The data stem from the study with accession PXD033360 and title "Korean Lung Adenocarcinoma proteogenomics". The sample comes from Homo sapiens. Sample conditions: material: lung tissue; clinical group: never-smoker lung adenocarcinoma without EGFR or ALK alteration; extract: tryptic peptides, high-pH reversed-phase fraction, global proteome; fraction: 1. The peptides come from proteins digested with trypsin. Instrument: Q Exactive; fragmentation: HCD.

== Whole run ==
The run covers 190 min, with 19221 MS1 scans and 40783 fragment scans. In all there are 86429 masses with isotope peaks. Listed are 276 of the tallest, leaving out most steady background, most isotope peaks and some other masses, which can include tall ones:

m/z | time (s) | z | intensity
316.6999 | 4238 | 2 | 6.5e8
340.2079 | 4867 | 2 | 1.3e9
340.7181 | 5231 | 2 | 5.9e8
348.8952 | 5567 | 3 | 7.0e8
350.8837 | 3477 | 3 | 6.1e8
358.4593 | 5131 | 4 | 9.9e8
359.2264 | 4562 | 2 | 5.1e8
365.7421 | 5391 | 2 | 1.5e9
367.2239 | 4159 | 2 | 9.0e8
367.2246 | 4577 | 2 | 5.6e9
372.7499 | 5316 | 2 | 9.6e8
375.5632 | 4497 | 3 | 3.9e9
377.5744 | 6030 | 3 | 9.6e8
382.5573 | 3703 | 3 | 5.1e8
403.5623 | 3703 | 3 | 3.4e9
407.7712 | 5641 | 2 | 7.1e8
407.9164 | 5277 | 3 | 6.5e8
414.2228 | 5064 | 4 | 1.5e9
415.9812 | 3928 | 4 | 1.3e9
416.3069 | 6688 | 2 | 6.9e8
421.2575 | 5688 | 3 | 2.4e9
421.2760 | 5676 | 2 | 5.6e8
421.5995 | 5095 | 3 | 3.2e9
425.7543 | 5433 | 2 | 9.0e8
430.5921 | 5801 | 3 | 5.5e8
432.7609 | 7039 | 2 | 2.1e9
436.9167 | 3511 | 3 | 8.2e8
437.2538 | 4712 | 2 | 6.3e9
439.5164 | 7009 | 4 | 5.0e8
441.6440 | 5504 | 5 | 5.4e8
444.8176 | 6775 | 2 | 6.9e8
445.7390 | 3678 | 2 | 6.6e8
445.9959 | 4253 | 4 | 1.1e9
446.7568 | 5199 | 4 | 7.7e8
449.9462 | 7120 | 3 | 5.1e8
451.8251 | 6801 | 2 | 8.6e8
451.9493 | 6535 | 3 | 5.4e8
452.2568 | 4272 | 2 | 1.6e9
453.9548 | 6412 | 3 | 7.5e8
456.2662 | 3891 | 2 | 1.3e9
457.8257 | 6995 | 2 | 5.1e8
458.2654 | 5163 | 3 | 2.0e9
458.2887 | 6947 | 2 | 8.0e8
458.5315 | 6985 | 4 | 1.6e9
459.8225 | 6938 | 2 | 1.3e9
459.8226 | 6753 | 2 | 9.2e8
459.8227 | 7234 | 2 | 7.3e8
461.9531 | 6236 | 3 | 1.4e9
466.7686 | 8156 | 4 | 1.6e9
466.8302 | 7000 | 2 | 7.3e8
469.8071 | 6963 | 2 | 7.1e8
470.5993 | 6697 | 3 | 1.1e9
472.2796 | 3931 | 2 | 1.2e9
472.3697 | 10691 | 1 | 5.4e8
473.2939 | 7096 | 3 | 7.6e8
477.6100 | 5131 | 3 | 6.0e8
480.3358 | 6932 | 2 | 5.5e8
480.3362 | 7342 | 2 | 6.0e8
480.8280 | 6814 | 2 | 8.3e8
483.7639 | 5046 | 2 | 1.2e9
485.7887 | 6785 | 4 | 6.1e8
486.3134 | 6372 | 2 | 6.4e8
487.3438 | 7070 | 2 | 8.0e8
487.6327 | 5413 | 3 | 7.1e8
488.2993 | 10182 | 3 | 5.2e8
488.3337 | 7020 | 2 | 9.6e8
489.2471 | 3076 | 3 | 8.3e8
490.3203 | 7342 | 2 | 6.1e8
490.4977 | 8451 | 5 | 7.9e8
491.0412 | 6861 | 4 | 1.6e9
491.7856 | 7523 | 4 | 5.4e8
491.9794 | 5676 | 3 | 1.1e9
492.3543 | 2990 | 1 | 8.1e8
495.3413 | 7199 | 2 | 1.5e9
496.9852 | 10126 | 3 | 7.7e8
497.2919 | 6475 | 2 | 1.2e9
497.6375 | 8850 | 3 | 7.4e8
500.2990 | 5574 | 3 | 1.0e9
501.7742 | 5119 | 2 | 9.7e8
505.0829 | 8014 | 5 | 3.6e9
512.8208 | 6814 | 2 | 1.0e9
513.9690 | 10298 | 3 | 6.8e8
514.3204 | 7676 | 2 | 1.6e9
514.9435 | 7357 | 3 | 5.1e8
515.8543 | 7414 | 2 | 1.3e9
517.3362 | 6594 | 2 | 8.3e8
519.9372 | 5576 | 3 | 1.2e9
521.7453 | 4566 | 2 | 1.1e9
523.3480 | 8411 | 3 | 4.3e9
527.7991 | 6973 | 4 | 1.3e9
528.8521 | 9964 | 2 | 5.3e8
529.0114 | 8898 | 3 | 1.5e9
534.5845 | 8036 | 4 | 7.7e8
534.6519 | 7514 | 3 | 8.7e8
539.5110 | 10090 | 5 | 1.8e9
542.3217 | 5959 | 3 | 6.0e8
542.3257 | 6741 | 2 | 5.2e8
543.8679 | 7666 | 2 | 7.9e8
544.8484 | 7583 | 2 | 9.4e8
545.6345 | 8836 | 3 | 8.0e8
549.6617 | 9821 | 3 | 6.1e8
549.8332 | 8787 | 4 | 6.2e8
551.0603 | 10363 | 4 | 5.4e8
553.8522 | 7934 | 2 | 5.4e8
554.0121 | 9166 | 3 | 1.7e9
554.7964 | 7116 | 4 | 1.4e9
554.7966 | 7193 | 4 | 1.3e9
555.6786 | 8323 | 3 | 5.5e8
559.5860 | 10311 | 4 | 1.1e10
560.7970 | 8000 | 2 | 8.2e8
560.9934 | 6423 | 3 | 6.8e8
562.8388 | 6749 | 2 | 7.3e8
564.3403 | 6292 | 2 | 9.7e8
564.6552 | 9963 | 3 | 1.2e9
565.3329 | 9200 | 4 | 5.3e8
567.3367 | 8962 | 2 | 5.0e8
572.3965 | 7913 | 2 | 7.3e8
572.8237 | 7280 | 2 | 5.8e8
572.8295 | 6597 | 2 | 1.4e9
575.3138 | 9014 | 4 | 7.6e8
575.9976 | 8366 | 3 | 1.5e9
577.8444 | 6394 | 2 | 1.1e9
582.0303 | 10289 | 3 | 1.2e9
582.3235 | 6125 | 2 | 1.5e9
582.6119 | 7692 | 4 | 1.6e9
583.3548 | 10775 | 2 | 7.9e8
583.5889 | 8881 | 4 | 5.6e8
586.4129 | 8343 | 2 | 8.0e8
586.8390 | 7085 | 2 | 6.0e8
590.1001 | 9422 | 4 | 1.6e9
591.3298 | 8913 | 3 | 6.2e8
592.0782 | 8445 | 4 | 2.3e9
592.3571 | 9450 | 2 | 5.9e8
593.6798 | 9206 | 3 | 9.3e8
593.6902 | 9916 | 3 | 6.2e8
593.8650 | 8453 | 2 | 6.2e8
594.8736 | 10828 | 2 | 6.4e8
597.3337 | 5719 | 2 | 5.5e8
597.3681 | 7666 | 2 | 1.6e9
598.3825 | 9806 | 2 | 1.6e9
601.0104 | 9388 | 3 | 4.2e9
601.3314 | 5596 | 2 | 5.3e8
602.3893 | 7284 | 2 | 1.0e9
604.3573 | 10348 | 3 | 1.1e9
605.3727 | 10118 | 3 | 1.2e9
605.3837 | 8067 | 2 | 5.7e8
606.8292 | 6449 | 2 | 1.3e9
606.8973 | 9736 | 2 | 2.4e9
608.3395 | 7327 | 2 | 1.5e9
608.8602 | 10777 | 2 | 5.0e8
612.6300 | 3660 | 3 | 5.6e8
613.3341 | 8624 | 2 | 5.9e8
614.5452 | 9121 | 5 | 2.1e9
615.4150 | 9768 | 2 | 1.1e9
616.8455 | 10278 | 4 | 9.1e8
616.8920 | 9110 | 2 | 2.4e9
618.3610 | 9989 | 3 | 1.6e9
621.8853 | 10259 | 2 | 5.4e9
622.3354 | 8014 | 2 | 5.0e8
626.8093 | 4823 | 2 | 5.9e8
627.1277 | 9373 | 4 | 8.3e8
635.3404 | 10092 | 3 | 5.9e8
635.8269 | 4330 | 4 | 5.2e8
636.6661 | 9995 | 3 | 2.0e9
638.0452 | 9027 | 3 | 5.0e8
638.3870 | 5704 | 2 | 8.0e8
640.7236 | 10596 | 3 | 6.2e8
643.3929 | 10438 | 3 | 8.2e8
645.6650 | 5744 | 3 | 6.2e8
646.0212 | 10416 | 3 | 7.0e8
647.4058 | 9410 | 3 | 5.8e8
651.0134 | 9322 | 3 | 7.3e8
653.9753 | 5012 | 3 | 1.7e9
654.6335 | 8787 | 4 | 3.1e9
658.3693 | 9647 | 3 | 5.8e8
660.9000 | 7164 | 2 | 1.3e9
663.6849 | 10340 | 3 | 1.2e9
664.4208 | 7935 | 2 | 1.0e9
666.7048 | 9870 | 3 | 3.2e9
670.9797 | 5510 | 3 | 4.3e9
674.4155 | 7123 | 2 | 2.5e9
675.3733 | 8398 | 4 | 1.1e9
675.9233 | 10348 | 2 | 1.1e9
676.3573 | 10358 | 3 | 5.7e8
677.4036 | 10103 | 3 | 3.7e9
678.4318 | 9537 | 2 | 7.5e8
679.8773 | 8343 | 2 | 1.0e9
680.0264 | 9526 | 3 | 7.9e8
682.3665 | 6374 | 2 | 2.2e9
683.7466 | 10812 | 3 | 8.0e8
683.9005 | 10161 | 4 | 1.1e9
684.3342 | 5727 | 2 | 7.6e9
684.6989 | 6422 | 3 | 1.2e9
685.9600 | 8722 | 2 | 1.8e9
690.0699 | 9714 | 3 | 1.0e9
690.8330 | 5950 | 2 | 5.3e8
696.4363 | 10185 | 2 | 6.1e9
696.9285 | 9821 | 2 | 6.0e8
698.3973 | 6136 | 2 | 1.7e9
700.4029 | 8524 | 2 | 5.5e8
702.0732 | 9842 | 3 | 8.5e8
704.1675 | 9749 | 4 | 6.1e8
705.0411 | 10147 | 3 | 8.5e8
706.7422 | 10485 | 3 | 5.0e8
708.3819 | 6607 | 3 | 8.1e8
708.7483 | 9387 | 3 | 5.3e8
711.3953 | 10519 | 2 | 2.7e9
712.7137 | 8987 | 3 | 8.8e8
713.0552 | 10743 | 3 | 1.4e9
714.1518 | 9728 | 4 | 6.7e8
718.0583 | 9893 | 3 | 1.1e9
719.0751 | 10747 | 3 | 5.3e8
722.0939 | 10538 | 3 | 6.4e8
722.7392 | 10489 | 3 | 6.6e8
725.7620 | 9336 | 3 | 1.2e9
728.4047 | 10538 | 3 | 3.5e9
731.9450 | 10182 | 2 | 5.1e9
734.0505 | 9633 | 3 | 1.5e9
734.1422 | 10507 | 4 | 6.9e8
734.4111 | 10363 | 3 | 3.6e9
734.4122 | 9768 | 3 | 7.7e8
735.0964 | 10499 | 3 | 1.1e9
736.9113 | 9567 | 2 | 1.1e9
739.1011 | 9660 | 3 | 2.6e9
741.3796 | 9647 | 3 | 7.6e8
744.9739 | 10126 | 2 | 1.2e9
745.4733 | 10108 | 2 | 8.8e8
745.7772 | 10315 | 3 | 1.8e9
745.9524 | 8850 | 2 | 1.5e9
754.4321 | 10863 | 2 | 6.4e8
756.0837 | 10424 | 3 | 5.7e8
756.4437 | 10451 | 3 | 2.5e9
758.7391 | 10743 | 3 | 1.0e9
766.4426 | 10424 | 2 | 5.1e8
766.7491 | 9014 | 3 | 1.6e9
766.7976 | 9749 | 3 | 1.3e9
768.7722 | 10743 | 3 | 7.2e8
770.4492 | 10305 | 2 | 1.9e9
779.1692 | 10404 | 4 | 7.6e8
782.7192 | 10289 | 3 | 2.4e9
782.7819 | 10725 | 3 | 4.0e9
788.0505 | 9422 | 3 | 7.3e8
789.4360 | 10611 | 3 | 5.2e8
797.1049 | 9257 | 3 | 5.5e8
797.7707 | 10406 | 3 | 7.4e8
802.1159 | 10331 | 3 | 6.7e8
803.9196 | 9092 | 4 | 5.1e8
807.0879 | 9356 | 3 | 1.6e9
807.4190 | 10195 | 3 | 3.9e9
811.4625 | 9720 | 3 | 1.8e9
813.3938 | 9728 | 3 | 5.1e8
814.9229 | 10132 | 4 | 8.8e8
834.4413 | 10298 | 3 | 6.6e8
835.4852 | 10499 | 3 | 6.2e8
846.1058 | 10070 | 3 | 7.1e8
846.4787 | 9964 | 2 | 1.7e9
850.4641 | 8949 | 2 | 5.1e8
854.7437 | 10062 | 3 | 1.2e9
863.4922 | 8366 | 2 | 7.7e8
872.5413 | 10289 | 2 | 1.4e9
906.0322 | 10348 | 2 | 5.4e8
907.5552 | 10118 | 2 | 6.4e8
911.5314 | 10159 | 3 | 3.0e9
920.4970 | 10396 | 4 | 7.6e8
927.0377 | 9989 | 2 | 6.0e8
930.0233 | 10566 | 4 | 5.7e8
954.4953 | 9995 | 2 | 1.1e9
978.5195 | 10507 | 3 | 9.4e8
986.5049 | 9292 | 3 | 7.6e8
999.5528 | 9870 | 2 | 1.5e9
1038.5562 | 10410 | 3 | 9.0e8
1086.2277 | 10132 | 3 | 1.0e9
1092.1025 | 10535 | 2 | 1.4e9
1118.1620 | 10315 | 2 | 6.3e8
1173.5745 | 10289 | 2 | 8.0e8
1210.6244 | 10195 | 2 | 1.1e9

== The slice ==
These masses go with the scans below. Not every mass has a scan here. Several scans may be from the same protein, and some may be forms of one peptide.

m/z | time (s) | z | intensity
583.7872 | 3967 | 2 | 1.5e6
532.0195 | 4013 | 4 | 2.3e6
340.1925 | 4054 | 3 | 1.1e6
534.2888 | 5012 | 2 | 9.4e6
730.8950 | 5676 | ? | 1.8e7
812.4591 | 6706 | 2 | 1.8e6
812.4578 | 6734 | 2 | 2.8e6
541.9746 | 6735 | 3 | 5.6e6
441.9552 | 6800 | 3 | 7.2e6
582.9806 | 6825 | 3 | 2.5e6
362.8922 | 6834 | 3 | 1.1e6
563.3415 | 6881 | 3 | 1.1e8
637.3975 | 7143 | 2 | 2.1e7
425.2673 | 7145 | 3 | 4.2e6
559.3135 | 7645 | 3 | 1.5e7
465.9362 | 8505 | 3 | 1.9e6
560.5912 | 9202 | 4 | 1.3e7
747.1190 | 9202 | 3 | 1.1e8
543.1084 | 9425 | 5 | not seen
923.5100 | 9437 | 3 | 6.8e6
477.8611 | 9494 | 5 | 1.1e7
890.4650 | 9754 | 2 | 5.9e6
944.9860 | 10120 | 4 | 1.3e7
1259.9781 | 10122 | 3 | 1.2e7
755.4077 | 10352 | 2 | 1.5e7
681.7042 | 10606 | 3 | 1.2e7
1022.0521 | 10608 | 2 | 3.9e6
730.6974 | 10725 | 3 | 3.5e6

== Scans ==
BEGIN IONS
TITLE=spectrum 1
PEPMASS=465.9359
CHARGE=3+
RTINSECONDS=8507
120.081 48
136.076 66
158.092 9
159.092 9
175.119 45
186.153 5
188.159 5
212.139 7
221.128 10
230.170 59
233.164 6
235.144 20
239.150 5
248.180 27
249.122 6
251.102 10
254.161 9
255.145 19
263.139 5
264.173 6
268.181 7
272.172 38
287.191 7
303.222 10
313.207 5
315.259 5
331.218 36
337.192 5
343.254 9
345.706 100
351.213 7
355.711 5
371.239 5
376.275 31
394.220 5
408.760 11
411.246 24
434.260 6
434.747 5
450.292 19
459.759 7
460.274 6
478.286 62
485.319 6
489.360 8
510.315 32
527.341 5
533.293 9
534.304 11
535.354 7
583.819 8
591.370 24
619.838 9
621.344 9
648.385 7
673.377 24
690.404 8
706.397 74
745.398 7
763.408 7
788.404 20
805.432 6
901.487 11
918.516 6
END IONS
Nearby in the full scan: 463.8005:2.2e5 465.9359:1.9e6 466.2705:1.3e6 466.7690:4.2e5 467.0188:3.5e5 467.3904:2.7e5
Peak annotations:
imm. F: 120.081
imm. Y: 136.076
y(1)-NH3: 158.092
y(1): 175.119
TF-CO internal: 221.128
cleaved tag: 230.170
TF internal: 249.122
y(4)++: 264.173
y(2)-H2O: 313.207
a(1): 315.259
y(2): 331.218
y(5)-NH3++: 337.192
b(1): 343.254
y(5)++: 345.706
y(4)-NH3: 510.315
y(4): 527.341
b(3): 591.370
y(5)-NH3: 673.377
y(5): 690.404
b(4): 706.397
y(6)-NH3: 788.404
y(6): 805.432
What it could be:
1) [+229.1629]-LTFDYPVRR (60%)

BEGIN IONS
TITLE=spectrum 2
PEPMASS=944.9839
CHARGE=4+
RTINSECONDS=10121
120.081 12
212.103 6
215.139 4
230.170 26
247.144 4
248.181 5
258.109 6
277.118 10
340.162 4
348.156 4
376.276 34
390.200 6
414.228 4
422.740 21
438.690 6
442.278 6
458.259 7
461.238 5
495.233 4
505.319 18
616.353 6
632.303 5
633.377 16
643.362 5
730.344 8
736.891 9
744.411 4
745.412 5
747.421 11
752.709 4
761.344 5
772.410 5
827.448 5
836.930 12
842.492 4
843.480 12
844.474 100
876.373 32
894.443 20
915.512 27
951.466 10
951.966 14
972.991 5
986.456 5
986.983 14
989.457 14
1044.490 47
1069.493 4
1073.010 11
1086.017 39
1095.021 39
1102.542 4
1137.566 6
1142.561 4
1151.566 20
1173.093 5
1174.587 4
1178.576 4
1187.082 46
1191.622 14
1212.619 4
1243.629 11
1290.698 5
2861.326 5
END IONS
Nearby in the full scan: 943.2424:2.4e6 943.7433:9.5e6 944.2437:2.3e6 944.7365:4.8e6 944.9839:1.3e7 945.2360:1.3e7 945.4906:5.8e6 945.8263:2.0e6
Peak annotations:
imm. F: 120.081
PN internal: 212.103
IT internal: 215.139
cleaved tag: 230.170
VF internal: 247.144
QE internal: 258.109
FE internal: 277.118
PNQ internal: 340.162
FEA internal: 348.156
y(1): 376.276
b(1): 390.200
y(5)-NH3++: 414.228
y(5)++: 422.740
TLRA internal: 442.278
y(6)++: 458.259
b(2): 461.238
y(2): 505.319
y(3)-NH3: 616.353
b(4): 632.303
y(3): 633.377
b(11)++: 736.891
y(4): 747.421
b(5): 761.344
b(12)++: 772.410
y(5)-NH3: 827.448
b(13)++: 836.930
y(5): 844.474
b(6): 876.373
b(14)++: 894.443
y(6): 915.512
b(15)++: 951.466
b(15)++ isotope: 951.966
b(16)++: 986.983
b(7): 989.457
b(17)++: 1044.490
b(18)-H2O++: 1086.017
b(18)++: 1095.021
b(8): 1102.542
b(19)-H2O++: 1142.561
b(19)++: 1151.566
y(8)-NH3: 1174.587
b(20)-NH3++: 1178.576
b(20)++: 1187.082
y(8): 1191.622
b(21)++: 1243.629
y(9): 1290.698
What it could be:
1) [+229.1629]-C[+57.0215]AGNEDIITLRAEDNADTLALVFEAPNQEK[+229.1629] at M+1 (99%)

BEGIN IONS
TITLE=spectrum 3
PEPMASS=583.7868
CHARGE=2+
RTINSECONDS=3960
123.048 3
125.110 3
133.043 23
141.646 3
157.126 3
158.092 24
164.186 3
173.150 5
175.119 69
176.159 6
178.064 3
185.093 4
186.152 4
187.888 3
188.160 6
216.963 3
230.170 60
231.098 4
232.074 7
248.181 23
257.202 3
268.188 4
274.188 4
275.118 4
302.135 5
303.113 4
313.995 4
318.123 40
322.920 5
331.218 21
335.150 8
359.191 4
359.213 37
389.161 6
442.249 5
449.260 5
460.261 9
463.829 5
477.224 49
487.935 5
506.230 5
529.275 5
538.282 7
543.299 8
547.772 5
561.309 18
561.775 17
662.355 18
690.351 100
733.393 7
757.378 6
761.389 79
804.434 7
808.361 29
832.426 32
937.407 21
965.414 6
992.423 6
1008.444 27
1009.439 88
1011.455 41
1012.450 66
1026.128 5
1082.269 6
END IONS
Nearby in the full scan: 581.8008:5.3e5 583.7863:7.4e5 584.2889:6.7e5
Peak annotations:
imm. C(cam): 133.043
y(1)-NH3: 158.092
y(1): 175.119
cleaved tag: 230.170
TE internal: 231.098
AC[+57.0215] internal: 232.074
TEA internal: 302.135
AAC[+57.0215] internal: 303.113
y(2)-NH3: 318.123
a(1): 331.218
y(2): 335.150
b(1): 359.213
y(3)-NH3: 389.161
b(2)-H2O: 442.249
b(2): 460.261
y(4): 477.224
b(3)-H2O: 543.299
b(3): 561.309
a(4): 662.355
b(4): 690.351
a(5): 733.393
b(5): 761.389
a(6): 804.434
y(7): 808.361
b(6): 832.426
What it could be:
1) [+229.1629]-ETTEAAC[+57.0215]R (99%)

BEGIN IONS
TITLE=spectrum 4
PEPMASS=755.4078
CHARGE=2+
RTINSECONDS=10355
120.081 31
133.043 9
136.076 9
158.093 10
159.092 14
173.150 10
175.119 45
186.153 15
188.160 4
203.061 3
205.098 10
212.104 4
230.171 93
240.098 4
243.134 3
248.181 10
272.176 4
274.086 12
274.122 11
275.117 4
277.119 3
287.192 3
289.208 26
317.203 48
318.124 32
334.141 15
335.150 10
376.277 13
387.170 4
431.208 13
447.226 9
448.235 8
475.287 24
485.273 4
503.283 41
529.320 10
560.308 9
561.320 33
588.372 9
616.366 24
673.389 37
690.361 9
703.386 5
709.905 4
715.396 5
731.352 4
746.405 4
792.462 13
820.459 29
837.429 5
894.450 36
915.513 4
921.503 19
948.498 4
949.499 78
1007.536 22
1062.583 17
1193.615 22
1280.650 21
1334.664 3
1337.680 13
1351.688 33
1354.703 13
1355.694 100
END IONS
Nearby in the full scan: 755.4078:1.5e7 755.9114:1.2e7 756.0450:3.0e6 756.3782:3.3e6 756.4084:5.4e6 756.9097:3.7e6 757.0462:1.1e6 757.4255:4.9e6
Peak annotations:
imm. F: 120.081
imm. C(cam): 133.043
y(1)-NH3: 158.093
imm. W: 159.092
y(1): 175.119
GF internal: 205.098
cleaved tag: 230.171
EI internal: 243.134
LC[+57.0215] internal: 274.122
FE internal: 277.119
a(1): 289.208
b(1): 317.203
y(2)-NH3: 318.124
GFE internal: 334.141
y(2): 335.150
y(3)-NH3: 431.208
LGFE internal: 447.226
y(3): 448.235
a(2): 475.287
b(2)-H2O: 485.273
b(2): 503.283
y(4): 561.320
a(3): 588.372
b(3): 616.366
b(4): 673.389
y(5): 690.361
precursor-H2O++: 746.405
a(5): 792.462
b(5): 820.459
y(6): 837.429
y(7): 894.450
a(6): 921.503
b(6): 949.499
y(8): 1007.536
b(7): 1062.583
y(9): 1193.615
What it could be:
1) [+229.1629]-SWLGFEILC[+57.0215]R (99%)

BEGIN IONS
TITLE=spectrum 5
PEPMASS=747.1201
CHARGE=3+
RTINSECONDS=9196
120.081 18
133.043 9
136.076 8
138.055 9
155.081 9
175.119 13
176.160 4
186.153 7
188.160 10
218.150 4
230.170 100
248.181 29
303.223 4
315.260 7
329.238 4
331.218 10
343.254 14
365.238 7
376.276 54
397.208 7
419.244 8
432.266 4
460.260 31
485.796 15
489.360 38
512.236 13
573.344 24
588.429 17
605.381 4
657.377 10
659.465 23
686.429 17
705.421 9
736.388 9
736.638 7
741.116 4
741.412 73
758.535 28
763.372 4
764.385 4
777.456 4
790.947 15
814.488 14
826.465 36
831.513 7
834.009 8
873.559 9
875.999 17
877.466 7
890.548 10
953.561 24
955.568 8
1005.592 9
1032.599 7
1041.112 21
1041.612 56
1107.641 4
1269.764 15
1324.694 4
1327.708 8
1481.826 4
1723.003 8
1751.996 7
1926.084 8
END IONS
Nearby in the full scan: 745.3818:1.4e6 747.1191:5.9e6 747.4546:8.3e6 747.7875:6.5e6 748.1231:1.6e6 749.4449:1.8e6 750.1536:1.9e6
Peak annotations:
PG internal: 155.081
cleaved tag: 230.170
a(1): 303.223
b(1): 331.218
y(1): 376.276
PGIE internal: 397.208
a(2): 432.266
b(2): 460.260
b(6)++: 485.796
y(2): 489.360
PGIED internal: 512.236
b(3): 573.344
y(3): 588.429
y(4): 659.465
b(4): 686.429
precursor-H2O+++: 741.116
b(11)++: 741.412
y(5): 758.535
b(12)++: 790.947
b(5): 814.488
b(13)++: 826.465
y(13)++: 834.009
y(6): 873.559
b(14)++: 875.999
y(14)++: 890.548
b(6)-NH3: 953.561
b(8)-NH3: 1107.641
y(10): 1269.764
b(11): 1481.826
What it could be:
1) [+229.1629]-TELLQRPGIEDVAVLK[+229.1629] (99%)

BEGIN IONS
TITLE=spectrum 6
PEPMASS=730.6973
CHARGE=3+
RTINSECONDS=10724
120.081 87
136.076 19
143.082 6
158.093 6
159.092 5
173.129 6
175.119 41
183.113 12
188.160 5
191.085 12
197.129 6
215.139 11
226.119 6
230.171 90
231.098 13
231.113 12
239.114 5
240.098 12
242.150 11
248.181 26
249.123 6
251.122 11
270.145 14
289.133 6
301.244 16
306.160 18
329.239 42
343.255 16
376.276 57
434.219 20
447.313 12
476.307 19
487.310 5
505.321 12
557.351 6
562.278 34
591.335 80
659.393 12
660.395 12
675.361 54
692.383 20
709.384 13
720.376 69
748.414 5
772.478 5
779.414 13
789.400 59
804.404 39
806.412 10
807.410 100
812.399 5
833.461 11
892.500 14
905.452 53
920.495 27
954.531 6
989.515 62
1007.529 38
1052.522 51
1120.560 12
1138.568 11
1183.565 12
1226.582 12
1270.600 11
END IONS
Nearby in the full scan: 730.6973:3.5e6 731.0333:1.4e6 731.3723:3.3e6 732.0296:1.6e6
Peak annotations:
imm. F: 120.081
y(1)-NH3: 158.093
y(1): 175.119
cleaved tag: 230.171
TE internal: 231.098
FT-H2O internal: 231.113
LQ internal: 242.150
FT internal: 249.123
y(2)-NH3: 289.133
a(1): 301.244
y(2): 306.160
b(1): 329.239
y(3): 434.219
b(2): 476.307
y(4): 562.278
b(3): 591.335
y(5): 675.361
a(4): 692.383
b(4): 720.376
a(5): 779.414
b(5)-H2O: 789.400
y(6): 804.404
b(5): 807.410
a(6): 892.500
y(7): 905.452
b(6): 920.495
b(7)-H2O: 989.515
b(7): 1007.529
y(8): 1052.522
b(8)-H2O: 1120.560
b(8): 1138.568
y(9): 1183.565
y(10): 1270.600
What it could be:
1) [+229.1629]-VFDESLSMFTELQQMR (99%)

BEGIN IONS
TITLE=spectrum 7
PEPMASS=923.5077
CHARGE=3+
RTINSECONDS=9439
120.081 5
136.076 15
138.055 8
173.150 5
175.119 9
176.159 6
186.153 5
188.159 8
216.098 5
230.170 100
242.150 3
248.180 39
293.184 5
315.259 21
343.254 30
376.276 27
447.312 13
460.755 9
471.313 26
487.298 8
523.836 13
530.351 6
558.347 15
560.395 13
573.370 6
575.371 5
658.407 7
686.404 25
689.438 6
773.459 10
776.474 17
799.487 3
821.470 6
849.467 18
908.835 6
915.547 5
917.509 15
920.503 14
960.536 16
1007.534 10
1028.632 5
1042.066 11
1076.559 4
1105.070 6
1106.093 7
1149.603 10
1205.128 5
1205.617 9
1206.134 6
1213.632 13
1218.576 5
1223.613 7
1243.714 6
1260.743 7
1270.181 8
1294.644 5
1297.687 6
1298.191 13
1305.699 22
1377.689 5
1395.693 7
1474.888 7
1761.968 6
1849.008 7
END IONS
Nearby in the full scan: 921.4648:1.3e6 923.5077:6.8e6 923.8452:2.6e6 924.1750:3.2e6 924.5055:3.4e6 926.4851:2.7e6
Peak annotations:
imm. Y: 136.076
QS internal: 216.098
cleaved tag: 230.170
QL internal: 242.150
a(1): 315.259
b(1): 343.254
y(1): 376.276
y(2): 447.312
b(2): 471.313
a(3): 530.351
b(3): 558.347
y(3): 560.395
a(4): 658.407
b(4): 686.404
y(4): 689.438
y(12)++: 773.459
y(5): 776.474
a(5): 821.470
b(5): 849.467
y(6)-NH3: 915.547
precursor-H2O+++: 917.509
b(6): 920.503
y(16)++: 960.536
b(7): 1007.534
y(7)-NH3: 1028.632
y(17)++: 1042.066
b(8)-H2O: 1076.559
b(18)++: 1105.070
y(18)++: 1106.093
y(19)++: 1149.603
y(20)-NH3++: 1205.128
y(20)++: 1213.632
b(9): 1223.613
y(9)-NH3: 1243.714
y(9): 1260.743
b(10): 1294.644
b(11)-H2O: 1377.689
b(11): 1395.693
y(11): 1474.888
y(14): 1761.968
y(15): 1849.008
What it could be:
1) [+229.1629]-LQSQYASSEATISQLRSELAK[+229.1629] (99%)

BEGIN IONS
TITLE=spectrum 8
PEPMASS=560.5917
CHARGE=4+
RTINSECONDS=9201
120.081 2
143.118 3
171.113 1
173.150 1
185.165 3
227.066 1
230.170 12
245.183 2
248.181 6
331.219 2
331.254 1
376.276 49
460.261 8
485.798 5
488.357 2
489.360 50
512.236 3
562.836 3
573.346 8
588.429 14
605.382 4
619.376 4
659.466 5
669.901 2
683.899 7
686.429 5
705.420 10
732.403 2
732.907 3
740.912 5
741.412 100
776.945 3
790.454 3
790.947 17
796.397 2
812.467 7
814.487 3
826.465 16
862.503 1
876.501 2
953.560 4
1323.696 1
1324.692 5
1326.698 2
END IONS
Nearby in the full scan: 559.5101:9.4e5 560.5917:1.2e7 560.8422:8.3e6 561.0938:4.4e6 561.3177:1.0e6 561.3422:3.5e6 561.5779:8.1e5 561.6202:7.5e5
The same neutral mass as scan 5, at another charge and at about the same time. Shared peaks include scan 5's b(6)++, b(11)++, b(12)++, b(13)++, y(1), y(2), y(3) and y(4).
Peak annotations:
GI-CO internal: 143.118
GI internal: 171.113
cleaved tag: 230.170
y(2)++: 245.183
b(1): 331.219
y(1): 376.276
b(2): 460.261
b(6)++: 485.798
y(2): 489.360
PGIED internal: 512.236
b(8)++: 562.836
b(3): 573.346
y(3): 588.429
b(9)++: 619.376
y(4): 659.466
b(10)++: 683.899
b(4): 686.429
b(11)-H2O++: 732.403
b(11)-H2O++ isotope: 732.907
b(11)++: 741.412
b(12)++: 790.947
b(5): 814.487
b(13)++: 826.465
b(6)-NH3: 953.560
What it could be:
1) [+229.1629]-TELLQRPGIEDVAVLK[+229.1629] (99%)

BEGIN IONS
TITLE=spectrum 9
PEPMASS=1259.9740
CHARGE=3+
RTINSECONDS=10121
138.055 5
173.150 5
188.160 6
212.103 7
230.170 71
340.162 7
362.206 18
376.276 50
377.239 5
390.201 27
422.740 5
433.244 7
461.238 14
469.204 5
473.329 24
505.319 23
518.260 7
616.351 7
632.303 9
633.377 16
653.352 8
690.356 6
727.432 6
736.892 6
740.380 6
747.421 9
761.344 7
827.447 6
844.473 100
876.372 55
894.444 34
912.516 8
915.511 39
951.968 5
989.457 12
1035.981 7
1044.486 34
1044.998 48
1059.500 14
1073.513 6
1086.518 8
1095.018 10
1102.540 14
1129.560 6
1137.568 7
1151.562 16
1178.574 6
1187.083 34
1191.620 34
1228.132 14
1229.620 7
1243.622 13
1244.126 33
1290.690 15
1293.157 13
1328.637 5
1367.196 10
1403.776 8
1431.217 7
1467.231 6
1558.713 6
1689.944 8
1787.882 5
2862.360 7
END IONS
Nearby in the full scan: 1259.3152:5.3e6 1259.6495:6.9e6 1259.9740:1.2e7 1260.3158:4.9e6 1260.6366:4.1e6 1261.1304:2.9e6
Peak annotations:
PN internal: 212.103
cleaved tag: 230.170
PNQ internal: 340.162
a(1): 362.206
y(1): 376.276
b(1): 390.201
y(5)++: 422.740
a(2): 433.244
b(2): 461.238
PNQE internal: 469.204
y(2): 505.319
b(3): 518.260
y(3)-NH3: 616.351
b(4): 632.303
y(3): 633.377
b(11)++: 736.892
y(4): 747.421
b(5): 761.344
y(5)-NH3: 827.447
y(5): 844.473
b(6): 876.372
b(14)++: 894.444
y(6): 915.511
b(7): 989.457
b(17)-NH3++: 1035.981
b(18)-NH3++: 1086.518
b(18)++: 1095.018
b(8): 1102.540
b(19)++: 1151.562
b(20)-NH3++: 1178.574
b(20)++: 1187.083
y(8): 1191.620
b(21)++: 1243.622
b(21)++ isotope: 1244.126
y(9): 1290.690
b(22)++: 1293.157
y(10): 1403.776
b(24)++: 1431.217
b(14): 1787.882
What it could be:
1) [+229.1629]-C[+57.0215]AGNEDIITLRAEDNADTLALVFEAPNQEK[+229.1629] at M+2 (99%)

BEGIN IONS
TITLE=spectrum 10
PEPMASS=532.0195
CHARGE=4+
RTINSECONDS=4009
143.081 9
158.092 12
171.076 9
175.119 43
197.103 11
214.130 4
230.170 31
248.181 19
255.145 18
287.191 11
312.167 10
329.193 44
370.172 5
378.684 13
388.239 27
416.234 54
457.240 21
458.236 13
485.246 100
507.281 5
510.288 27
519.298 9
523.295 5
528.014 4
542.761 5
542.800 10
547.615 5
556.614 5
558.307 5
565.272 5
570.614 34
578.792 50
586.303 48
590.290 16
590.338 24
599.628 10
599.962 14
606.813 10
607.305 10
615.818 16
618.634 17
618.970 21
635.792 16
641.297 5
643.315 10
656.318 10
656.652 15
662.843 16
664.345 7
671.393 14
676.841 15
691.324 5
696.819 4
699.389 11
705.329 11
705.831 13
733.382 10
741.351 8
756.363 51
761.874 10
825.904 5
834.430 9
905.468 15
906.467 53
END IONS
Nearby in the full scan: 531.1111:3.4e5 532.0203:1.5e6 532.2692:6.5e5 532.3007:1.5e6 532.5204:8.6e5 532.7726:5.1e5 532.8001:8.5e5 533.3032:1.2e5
Peak annotations:
P[+15.9949]G-CO internal: 143.081
y(1)-NH3: 158.092
P[+15.9949]G internal: 171.076
y(1): 175.119
RG internal: 214.130
cleaved tag: 230.170
y(2)-NH3: 255.145
b(1): 287.191
y(3)-NH3: 312.167
y(3): 329.193
y(7)-NH3++: 370.172
y(7)++: 378.684
a(2): 388.239
b(2): 416.234
b(11)+++: 457.240
y(4): 458.236
y(9)++: 485.246
y(10)++: 542.761
b(14)+++: 556.614
a(4): 558.307
y(16)+++: 570.614
b(9)++: 578.792
b(4): 586.303
b(15)+++: 599.628
b(15)+++ isotope: 599.962
b(10)++: 607.305
b(16)+++: 618.634
b(16)+++ isotope: 618.970
y(12)++: 635.792
y(6): 643.315
a(5): 671.393
b(11)-NH3++: 676.841
b(5): 699.389
y(13)-NH3++: 705.329
y(13)-NH3++ isotope: 705.831
y(7): 756.363
b(13)-NH3++: 761.874
b(14)-NH3++: 825.904
What it could be:
1) [+229.1629]-GEP[+15.9949]GIRGEDGRP[+15.9949]GQEGPR (70%)

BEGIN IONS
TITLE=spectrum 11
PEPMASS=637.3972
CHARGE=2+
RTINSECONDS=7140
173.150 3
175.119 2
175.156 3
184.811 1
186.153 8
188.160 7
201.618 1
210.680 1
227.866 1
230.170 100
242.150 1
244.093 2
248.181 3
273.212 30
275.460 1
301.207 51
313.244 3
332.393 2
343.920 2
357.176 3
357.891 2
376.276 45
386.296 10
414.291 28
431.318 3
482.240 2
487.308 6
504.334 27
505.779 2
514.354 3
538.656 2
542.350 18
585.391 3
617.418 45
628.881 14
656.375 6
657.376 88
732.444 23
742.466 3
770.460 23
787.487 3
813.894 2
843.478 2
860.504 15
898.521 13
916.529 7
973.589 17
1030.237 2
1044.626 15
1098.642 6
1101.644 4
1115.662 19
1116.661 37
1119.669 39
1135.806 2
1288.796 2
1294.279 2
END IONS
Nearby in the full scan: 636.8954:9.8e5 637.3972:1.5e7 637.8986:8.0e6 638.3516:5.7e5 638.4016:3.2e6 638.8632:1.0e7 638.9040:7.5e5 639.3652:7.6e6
Peak annotations:
cleaved tag: 230.170
LQ internal: 242.150
QD internal: 244.093
a(1): 273.212
b(1): 301.207
LQD internal: 357.176
y(1): 376.276
a(2): 386.296
b(2): 414.291
y(2)-NH3: 487.308
y(2): 504.334
a(3): 514.354
b(3): 542.350
y(3): 617.418
precursor-NH3++: 628.881
b(4): 657.376
y(4): 732.444
a(5): 742.466
b(5): 770.460
y(5)-NH3: 843.478
y(5): 860.504
b(6): 898.521
y(6): 973.589
What it could be:
1) [+229.1629]-ALQDIQK[+229.1629] (99%)

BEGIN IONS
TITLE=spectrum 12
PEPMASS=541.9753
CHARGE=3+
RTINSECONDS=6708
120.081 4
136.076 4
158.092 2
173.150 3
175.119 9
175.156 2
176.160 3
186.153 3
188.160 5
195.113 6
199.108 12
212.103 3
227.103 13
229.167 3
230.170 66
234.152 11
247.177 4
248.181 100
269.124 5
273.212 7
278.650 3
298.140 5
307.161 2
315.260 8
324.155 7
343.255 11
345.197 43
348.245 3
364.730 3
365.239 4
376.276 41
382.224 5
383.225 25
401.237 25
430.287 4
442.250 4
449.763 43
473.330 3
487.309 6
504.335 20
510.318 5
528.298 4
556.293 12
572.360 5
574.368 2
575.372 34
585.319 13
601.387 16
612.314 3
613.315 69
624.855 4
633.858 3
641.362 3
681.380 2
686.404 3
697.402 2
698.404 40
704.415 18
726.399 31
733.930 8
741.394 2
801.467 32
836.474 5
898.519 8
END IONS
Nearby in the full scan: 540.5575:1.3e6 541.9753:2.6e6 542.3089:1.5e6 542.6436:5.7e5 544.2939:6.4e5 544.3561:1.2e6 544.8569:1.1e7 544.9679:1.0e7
Peak annotations:
PP internal: 195.113
PE-CO internal: 199.108
PN internal: 212.103
PE internal: 227.103
cleaved tag: 230.170
PNG internal: 269.124
PEA internal: 298.140
PPE internal: 324.155
b(1): 345.197
y(1): 376.276
y(5)++: 401.237
b(2): 442.250
y(6)++: 449.763
y(2)-NH3: 487.309
y(2): 504.335
a(3): 528.298
b(3): 556.293
y(3): 575.372
a(4): 585.319
b(4): 613.315
y(4)-H2O: 686.404
a(5): 698.404
y(4): 704.415
b(5): 726.399
y(5): 801.467
y(6): 898.519
What it could be:
1) [+229.1629]-DPNGLPPEAQK[+229.1629] (99%)

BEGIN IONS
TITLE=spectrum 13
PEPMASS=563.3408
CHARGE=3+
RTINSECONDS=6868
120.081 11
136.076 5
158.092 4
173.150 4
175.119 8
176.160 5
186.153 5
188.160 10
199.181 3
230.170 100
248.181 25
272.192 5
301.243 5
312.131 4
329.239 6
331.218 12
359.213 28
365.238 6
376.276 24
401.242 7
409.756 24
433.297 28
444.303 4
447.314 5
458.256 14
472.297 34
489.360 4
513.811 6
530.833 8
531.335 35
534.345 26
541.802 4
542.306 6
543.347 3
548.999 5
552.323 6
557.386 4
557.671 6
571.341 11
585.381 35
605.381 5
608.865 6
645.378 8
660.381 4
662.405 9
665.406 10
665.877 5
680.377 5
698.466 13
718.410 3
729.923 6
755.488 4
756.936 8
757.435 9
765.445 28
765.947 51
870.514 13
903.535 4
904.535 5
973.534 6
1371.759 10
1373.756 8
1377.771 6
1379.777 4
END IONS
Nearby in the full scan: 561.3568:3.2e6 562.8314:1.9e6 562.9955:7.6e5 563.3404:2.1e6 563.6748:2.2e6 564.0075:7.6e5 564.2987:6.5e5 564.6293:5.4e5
Peak annotations:
cleaved tag: 230.170
a(1): 331.218
b(1): 359.213
y(1): 376.276
y(5)-NH3++: 401.242
y(5)++: 409.756
y(2): 433.297
a(2): 444.303
b(2): 472.297
b(7)++: 513.811
y(3): 534.345
y(8)++: 552.323
a(3): 557.386
precursor-NH3+++: 557.671
b(3): 585.381
y(9)++: 608.865
y(4)-NH3: 645.378
y(4): 662.405
y(10)++: 665.406
b(4): 698.466
b(5): 755.488
b(6): 870.514
y(7)-NH3: 973.534
What it could be:
1) [+229.1629]-ELIIGDRQTGK[+229.1629] (99%)

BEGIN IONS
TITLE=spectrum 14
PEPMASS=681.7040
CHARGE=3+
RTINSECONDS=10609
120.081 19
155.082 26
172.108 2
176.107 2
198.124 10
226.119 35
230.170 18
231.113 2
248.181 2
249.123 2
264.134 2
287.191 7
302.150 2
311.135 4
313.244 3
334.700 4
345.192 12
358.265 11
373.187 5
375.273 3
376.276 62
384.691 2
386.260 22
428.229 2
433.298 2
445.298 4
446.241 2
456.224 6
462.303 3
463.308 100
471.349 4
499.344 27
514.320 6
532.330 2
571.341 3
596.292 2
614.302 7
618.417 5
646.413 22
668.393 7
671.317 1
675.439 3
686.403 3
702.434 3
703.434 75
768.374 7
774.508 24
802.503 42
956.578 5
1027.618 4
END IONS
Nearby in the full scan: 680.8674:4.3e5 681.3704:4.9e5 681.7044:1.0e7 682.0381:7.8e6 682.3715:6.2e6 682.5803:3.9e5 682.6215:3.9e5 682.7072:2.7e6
Peak annotations:
imm. F: 120.081
PG internal: 155.082
PGA internal: 226.119
cleaved tag: 230.170
FT-H2O internal: 231.113
FT internal: 249.123
b(1): 287.191
a(2): 358.265
PGAF internal: 373.187
y(1): 376.276
y(5)++: 384.691
b(2): 386.260
y(2)-H2O: 445.298
y(2): 463.308
a(3): 471.349
b(3): 499.344
y(3)-H2O: 596.292
y(3): 614.302
a(4): 618.417
b(4): 646.413
y(4): 671.317
a(5): 675.439
b(5): 703.434
y(5): 768.374
a(6): 774.508
b(6): 802.503
b(8): 956.578
b(9): 1027.618
What it could be:
1) [+229.1629]-GVLFGVPGAFTPGC[+47.9847]SK[+229.1629] (90%)

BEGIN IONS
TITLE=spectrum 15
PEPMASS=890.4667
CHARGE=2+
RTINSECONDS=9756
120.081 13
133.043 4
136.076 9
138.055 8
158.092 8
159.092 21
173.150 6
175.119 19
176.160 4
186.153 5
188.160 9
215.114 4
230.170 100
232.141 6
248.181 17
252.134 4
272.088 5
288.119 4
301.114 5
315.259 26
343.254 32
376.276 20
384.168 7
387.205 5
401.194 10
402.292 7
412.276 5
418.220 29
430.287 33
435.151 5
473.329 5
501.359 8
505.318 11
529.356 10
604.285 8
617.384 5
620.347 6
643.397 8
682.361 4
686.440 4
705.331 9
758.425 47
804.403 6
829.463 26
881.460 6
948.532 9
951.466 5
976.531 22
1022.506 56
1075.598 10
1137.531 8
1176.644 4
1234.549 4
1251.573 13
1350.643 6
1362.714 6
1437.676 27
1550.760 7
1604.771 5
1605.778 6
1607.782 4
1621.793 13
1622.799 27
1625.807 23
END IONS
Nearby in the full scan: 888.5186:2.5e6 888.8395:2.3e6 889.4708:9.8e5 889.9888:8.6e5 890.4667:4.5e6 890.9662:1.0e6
Peak annotations:
imm. F: 120.081
y(1)-NH3: 158.092
imm. W: 159.092
y(1): 175.119
y(2)-NH3: 215.114
cleaved tag: 230.170
y(2): 232.141
TGE internal: 288.119
NDA internal: 301.114
a(1): 315.259
b(1): 343.254
y(3)-NH3: 401.194
a(2): 402.292
b(2)-H2O: 412.276
y(3): 418.220
b(2): 430.287
a(3): 501.359
b(3): 529.356
y(5): 604.285
b(4): 643.397
y(6): 705.331
b(5): 758.425
y(7): 804.403
b(6): 829.463
precursor-H2O++: 881.460
a(7): 948.532
y(8): 951.466
b(7): 976.531
y(9): 1022.506
b(8): 1075.598
y(10): 1137.531
b(9): 1176.644
y(11)-NH3: 1234.549
y(11): 1251.573
y(12): 1350.643
b(11): 1362.714
y(13): 1437.676
What it could be:
1) [+229.1629]-LSVNDAFVTGEWGR (99%)

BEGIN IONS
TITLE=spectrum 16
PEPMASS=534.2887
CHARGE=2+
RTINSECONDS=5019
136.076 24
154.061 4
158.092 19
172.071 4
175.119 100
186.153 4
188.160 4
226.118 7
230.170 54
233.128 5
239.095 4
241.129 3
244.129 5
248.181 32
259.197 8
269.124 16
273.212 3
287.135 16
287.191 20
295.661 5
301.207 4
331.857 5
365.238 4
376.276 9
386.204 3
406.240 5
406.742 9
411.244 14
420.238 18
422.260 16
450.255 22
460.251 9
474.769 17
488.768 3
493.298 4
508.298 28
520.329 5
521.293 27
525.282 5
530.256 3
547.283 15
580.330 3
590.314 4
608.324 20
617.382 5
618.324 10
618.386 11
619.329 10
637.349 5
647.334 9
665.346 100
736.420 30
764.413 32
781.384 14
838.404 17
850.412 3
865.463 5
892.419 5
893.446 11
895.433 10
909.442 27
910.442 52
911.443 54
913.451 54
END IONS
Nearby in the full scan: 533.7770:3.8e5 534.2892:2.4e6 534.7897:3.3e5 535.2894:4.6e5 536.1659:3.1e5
Peak annotations:
imm. Y: 136.076
y(1)-NH3: 158.092
y(1): 175.119
SGV-H2O internal: 226.118
cleaved tag: 230.170
SGV internal: 244.129
a(1): 259.197
y(2)-NH3: 287.135
b(1): 287.191
y(3)-NH3: 386.204
a(2): 422.260
b(2): 450.255
y(4): 460.251
a(3): 493.298
b(3): 521.293
precursor-H2O++: 525.282
y(5)-NH3: 530.256
y(5): 547.283
a(4): 580.330
b(4)-H2O: 590.314
b(4): 608.324
y(6): 618.324
a(5): 637.349
b(5)-H2O: 647.334
b(5): 665.346
a(6): 736.420
b(6): 764.413
y(7): 781.384
What it could be:
1) [+229.1629]-GYASGVER (99%)

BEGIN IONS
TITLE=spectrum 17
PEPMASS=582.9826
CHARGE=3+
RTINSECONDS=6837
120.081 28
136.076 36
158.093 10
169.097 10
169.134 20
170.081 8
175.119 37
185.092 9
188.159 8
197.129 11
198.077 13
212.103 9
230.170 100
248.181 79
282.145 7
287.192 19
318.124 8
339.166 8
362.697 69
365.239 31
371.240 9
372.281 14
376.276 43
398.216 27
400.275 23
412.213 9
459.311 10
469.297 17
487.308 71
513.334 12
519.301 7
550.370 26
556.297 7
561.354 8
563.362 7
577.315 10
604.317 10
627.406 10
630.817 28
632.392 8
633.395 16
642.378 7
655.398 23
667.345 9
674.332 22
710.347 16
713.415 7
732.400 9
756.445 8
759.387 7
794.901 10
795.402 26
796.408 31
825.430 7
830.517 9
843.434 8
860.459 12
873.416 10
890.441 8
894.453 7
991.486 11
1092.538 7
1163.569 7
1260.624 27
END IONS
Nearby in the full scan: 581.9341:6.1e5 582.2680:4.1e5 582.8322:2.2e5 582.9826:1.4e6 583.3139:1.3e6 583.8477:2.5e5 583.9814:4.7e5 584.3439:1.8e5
Peak annotations: nothing assigned
What it could be: unknown

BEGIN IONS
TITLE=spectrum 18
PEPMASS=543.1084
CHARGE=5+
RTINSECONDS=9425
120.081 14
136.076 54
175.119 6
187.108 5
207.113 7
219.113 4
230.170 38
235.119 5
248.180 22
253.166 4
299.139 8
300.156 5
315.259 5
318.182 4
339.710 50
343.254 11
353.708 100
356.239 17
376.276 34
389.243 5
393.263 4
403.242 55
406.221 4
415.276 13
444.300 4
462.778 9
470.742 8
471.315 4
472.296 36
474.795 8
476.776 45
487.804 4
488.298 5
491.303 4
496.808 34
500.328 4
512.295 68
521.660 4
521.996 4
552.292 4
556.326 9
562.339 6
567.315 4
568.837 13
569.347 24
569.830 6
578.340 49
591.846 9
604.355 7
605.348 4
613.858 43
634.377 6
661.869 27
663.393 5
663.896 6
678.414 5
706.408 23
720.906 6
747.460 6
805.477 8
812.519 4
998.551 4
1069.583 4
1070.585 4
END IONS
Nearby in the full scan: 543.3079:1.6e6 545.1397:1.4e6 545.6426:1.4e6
Peak annotations:
imm. F: 120.081
imm. Y: 136.076
FA internal: 219.113
cleaved tag: 230.170
PH internal: 235.119
LAD internal: 300.156
a(1): 315.259
VFA internal: 318.182
b(1): 343.254
b(4)++: 353.708
y(1): 376.276
b(5)++: 403.242
a(2): 444.300
b(2): 472.296
b(6)++: 476.776
b(7)++: 512.295
PHVFA internal: 552.292
b(8)++: 568.837
b(3): 569.347
b(9)++: 604.355
b(10)++: 661.869
a(4): 678.414
b(4): 706.408
b(5): 805.477
What it could be:
1) [+229.1629]-LEPHVFALADVAYYTM[+15.9949]LRK[+229.1629] (90%)

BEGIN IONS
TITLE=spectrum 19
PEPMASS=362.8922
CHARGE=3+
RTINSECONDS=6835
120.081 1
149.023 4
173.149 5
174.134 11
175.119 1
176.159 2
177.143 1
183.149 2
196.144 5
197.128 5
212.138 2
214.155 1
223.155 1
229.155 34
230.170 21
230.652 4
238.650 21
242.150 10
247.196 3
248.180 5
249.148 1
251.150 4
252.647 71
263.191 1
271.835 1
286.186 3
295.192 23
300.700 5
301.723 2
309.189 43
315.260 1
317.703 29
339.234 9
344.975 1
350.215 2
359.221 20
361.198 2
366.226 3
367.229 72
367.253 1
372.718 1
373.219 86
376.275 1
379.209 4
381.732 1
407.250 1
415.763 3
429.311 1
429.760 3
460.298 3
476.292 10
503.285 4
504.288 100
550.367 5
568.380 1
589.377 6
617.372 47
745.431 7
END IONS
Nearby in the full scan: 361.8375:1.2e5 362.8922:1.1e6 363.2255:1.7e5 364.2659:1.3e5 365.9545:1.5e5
Peak annotations:
LQ-CO internal: 214.155
HL-CO internal: 223.155
y(2): 229.155
cleaved tag: 230.170
LQ internal: 242.150
HL internal: 251.150
b(2)++: 252.647
b(3)++: 309.189
a(1): 339.234
b(1): 367.229
b(4)++: 373.219
HLQ internal: 379.209
b(5)++: 429.760
a(2): 476.292
b(2): 504.288
a(3): 589.377
b(3): 617.372
b(4): 745.431
What it could be:
1) [+229.1629]-HHLQIPI (80%)

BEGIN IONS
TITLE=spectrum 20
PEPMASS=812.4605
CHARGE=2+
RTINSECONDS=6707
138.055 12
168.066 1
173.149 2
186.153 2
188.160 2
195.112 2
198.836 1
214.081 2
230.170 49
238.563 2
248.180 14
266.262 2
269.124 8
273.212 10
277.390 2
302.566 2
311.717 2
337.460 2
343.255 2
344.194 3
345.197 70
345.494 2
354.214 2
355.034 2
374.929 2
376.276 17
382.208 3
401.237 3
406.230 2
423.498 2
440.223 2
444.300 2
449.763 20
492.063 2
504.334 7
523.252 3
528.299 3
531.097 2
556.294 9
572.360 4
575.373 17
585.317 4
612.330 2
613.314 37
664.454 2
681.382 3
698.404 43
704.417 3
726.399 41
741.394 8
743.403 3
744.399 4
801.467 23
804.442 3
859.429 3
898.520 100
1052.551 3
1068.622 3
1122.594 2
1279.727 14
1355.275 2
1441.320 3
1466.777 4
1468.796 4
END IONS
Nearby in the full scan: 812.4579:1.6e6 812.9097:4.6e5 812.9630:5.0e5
The same neutral mass as scan 12, at another charge and at about the same time. Recurring here: scan 12's y(1), y(2), y(3), y(4), y(5), y(5)++, y(6) and y(6)++.
Peak annotations:
PP internal: 195.112
cleaved tag: 230.170
PNG internal: 269.124
b(1): 345.197
y(1): 376.276
PNGL internal: 382.208
y(5)++: 401.237
y(6)++: 449.763
y(2): 504.334
PPEAQ internal: 523.252
a(3): 528.299
b(3): 556.294
y(3): 575.373
a(4): 585.317
b(4): 613.314
a(5): 698.404
y(4): 704.417
b(5): 726.399
y(5): 801.467
y(6): 898.520
y(8): 1068.622
y(10): 1279.727
What it could be:
1) [+229.1629]-DPNGLPPEAQK[+229.1629] (99%)

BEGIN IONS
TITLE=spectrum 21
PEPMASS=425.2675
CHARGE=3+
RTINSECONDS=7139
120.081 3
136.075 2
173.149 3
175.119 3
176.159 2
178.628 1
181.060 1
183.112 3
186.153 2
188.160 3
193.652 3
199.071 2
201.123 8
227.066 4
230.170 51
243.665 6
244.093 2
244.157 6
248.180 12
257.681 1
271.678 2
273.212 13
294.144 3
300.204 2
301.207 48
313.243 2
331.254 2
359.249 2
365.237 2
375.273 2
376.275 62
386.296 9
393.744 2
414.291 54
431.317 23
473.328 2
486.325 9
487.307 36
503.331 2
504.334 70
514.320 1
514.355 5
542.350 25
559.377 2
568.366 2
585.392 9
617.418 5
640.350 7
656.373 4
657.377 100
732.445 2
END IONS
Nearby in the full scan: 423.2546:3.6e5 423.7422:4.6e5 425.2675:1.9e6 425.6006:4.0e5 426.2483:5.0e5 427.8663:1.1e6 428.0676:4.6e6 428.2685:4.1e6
The same neutral mass as scan 11, in a different charge state and at about the same time. Recurring here: scan 11's b(1), b(2), b(3), b(4), y(1), y(2), y(3) and y(4).
Peak annotations:
cleaved tag: 230.170
QD internal: 244.093
y(2)-NH3++: 244.157
a(1): 273.212
b(1): 301.207
y(1)-NH3: 359.249
y(1): 376.275
a(2): 386.296
b(2): 414.291
y(2)-H2O: 486.325
y(2): 504.334
a(3): 514.355
b(3): 542.350
y(3): 617.418
b(4)-NH3: 640.350
b(4): 657.377
y(4): 732.445
What it could be:
1) [+229.1629]-ALQDIQK[+229.1629] (99%)

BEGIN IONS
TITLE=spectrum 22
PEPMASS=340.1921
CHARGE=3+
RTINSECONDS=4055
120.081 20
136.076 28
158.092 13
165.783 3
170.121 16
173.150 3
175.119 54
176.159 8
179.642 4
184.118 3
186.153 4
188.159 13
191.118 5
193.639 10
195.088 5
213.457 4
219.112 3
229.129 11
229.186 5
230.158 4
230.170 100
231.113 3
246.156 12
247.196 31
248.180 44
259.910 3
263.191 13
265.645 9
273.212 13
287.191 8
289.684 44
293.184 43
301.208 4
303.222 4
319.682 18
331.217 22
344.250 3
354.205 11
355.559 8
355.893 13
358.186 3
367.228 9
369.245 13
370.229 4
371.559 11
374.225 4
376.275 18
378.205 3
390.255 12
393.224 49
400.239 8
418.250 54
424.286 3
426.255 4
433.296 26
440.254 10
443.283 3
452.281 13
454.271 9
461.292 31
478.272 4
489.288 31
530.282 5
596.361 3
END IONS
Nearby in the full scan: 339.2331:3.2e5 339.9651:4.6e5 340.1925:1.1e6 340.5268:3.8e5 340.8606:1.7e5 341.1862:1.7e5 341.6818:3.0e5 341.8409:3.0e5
Peak annotations:
imm. F: 120.081
y(1)-NH3: 158.092
y(1): 175.119
y(2)-NH3: 229.129
cleaved tag: 230.170
y(2): 246.156
y(4)++: 265.645
a(1): 303.222
b(1): 331.217
b(5)-H2O++: 378.205
a(2): 390.255
y(3): 393.224
b(2)-H2O: 400.239
b(2): 418.250
a(3): 461.292
b(3): 489.288
y(4): 530.282
What it could be:
1) [+229.1629]-TSAHFAR (99%)

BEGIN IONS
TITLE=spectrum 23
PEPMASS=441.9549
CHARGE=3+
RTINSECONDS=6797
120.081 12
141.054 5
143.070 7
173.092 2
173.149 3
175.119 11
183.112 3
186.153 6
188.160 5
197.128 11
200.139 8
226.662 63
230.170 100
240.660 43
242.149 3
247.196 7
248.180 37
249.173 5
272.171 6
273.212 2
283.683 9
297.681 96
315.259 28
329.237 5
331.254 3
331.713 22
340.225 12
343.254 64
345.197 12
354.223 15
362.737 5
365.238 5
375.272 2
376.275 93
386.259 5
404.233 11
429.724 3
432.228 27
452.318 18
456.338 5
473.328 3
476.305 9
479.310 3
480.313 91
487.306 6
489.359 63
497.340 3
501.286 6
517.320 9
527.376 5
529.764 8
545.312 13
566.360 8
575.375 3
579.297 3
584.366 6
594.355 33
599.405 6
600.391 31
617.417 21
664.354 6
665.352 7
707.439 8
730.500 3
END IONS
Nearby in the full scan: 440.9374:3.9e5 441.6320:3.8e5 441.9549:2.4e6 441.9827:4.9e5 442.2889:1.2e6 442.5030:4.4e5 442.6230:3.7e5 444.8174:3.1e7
Peak annotations:
cleaved tag: 230.170
b(2)++: 240.660
LQ internal: 242.149
b(3)++: 297.681
a(1): 315.259
b(1): 343.254
b(4)++: 354.223
y(1): 376.275
a(2): 452.318
b(2): 480.313
y(2): 489.359
a(3): 566.360
b(3): 594.355
y(3)-H2O: 599.405
y(3)-NH3: 600.391
y(3): 617.417
b(4): 707.439
y(4): 730.500
What it could be:
1) [+229.1629]-LHNLQIK[+229.1629] (99%)

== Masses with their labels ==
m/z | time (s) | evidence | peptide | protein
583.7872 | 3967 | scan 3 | [+229.1629]-ETTEAAC[+57.0215]R | GSTK1
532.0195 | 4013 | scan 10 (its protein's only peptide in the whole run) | [+229.1629]-GEP[+15.9949]GIRGEDGRP[+15.9949]GQEGPR (uncertain) | COL7A1, if the peptide is right (rests on one peptide)
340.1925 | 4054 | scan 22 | [+229.1629]-TSAHFAR | ANKRD13A
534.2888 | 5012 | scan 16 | [+229.1629]-GYASGVER | MYO9B
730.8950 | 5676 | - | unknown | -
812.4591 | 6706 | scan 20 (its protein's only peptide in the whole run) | [+229.1629]-DPNGLPPEAQK[+229.1629] | RBP4 (rests on one peptide)
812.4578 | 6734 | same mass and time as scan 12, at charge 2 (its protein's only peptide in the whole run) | [+229.1629]-DPNGLPPEAQK[+229.1629] | RBP4 (rests on one peptide)
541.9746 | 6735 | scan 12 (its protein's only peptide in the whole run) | [+229.1629]-DPNGLPPEAQK[+229.1629] | RBP4 (rests on one peptide)
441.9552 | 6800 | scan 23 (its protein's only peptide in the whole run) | [+229.1629]-LHNLQIK[+229.1629] | CD86 (rests on one peptide)
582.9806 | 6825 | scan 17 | unknown | -
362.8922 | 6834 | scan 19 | [+229.1629]-HHLQIPI (uncertain) | GSTK1, if the peptide is right
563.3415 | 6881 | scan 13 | [+229.1629]-ELIIGDRQTGK[+229.1629] | ATP5F1A
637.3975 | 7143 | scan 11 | [+229.1629]-ALQDIQK[+229.1629] | EEA1
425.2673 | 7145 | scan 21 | [+229.1629]-ALQDIQK[+229.1629] | EEA1
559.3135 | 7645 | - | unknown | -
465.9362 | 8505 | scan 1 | [+229.1629]-LTFDYPVRR (uncertain) | -
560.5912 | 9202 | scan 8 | [+229.1629]-TELLQRPGIEDVAVLK[+229.1629] | EEA1
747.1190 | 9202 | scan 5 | [+229.1629]-TELLQRPGIEDVAVLK[+229.1629] | EEA1
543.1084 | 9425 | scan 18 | [+229.1629]-LEPHVFALADVAYYTM[+15.9949]LRK[+229.1629] | MYO9B
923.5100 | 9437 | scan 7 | [+229.1629]-LQSQYASSEATISQLRSELAK[+229.1629] | EEA1
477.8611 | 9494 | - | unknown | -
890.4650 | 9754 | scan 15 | [+229.1629]-LSVNDAFVTGEWGR | PRDX5
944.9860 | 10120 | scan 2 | [+229.1629]-C[+57.0215]AGNEDIITLRAEDNADTLALVFEAPNQEK[+229.1629] at M+1 | PCNA
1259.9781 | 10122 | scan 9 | [+229.1629]-C[+57.0215]AGNEDIITLRAEDNADTLALVFEAPNQEK[+229.1629] at M+2 | PCNA
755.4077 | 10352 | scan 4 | [+229.1629]-SWLGFEILC[+57.0215]R | GSTK1
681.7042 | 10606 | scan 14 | [+229.1629]-GVLFGVPGAFTPGC[+47.9847]SK[+229.1629] | PRDX5
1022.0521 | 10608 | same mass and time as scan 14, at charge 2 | [+229.1629]-GVLFGVPGAFTPGC[+47.9847]SK[+229.1629] | PRDX5
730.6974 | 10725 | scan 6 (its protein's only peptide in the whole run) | [+229.1629]-VFDESLSMFTELQQMR | PPWD1 (rests on one peptide)

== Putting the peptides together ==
- Scans 3 and 4: 2 peptides of Glutathione S-transferase kappa 1 (GSTK1, Q9Y2Q3). These scans cover residues 19-28 and 170-177 of its 226 residues. Scan 19 may belong here too.
- Scans 5, 7, 8, 11 and 21: 3 peptides of Early endosome antigen 1 (EEA1, Q15075). These scans cover residues 212-227, 258-278 and 1104-1110 of its 1411 residues.
- Scans 14 and 15: 2 peptides of Peroxiredoxin-5, mitochondrial (PRDX5, P30044). These scans cover residues 87-102 and 126-139 of its 214 residues.
- Scans 16 and 18: 2 peptides of Unconventional myosin-IXb (MYO9B, Q13459). These scans cover residues 211-229 and 263-270 of its 2157 residues.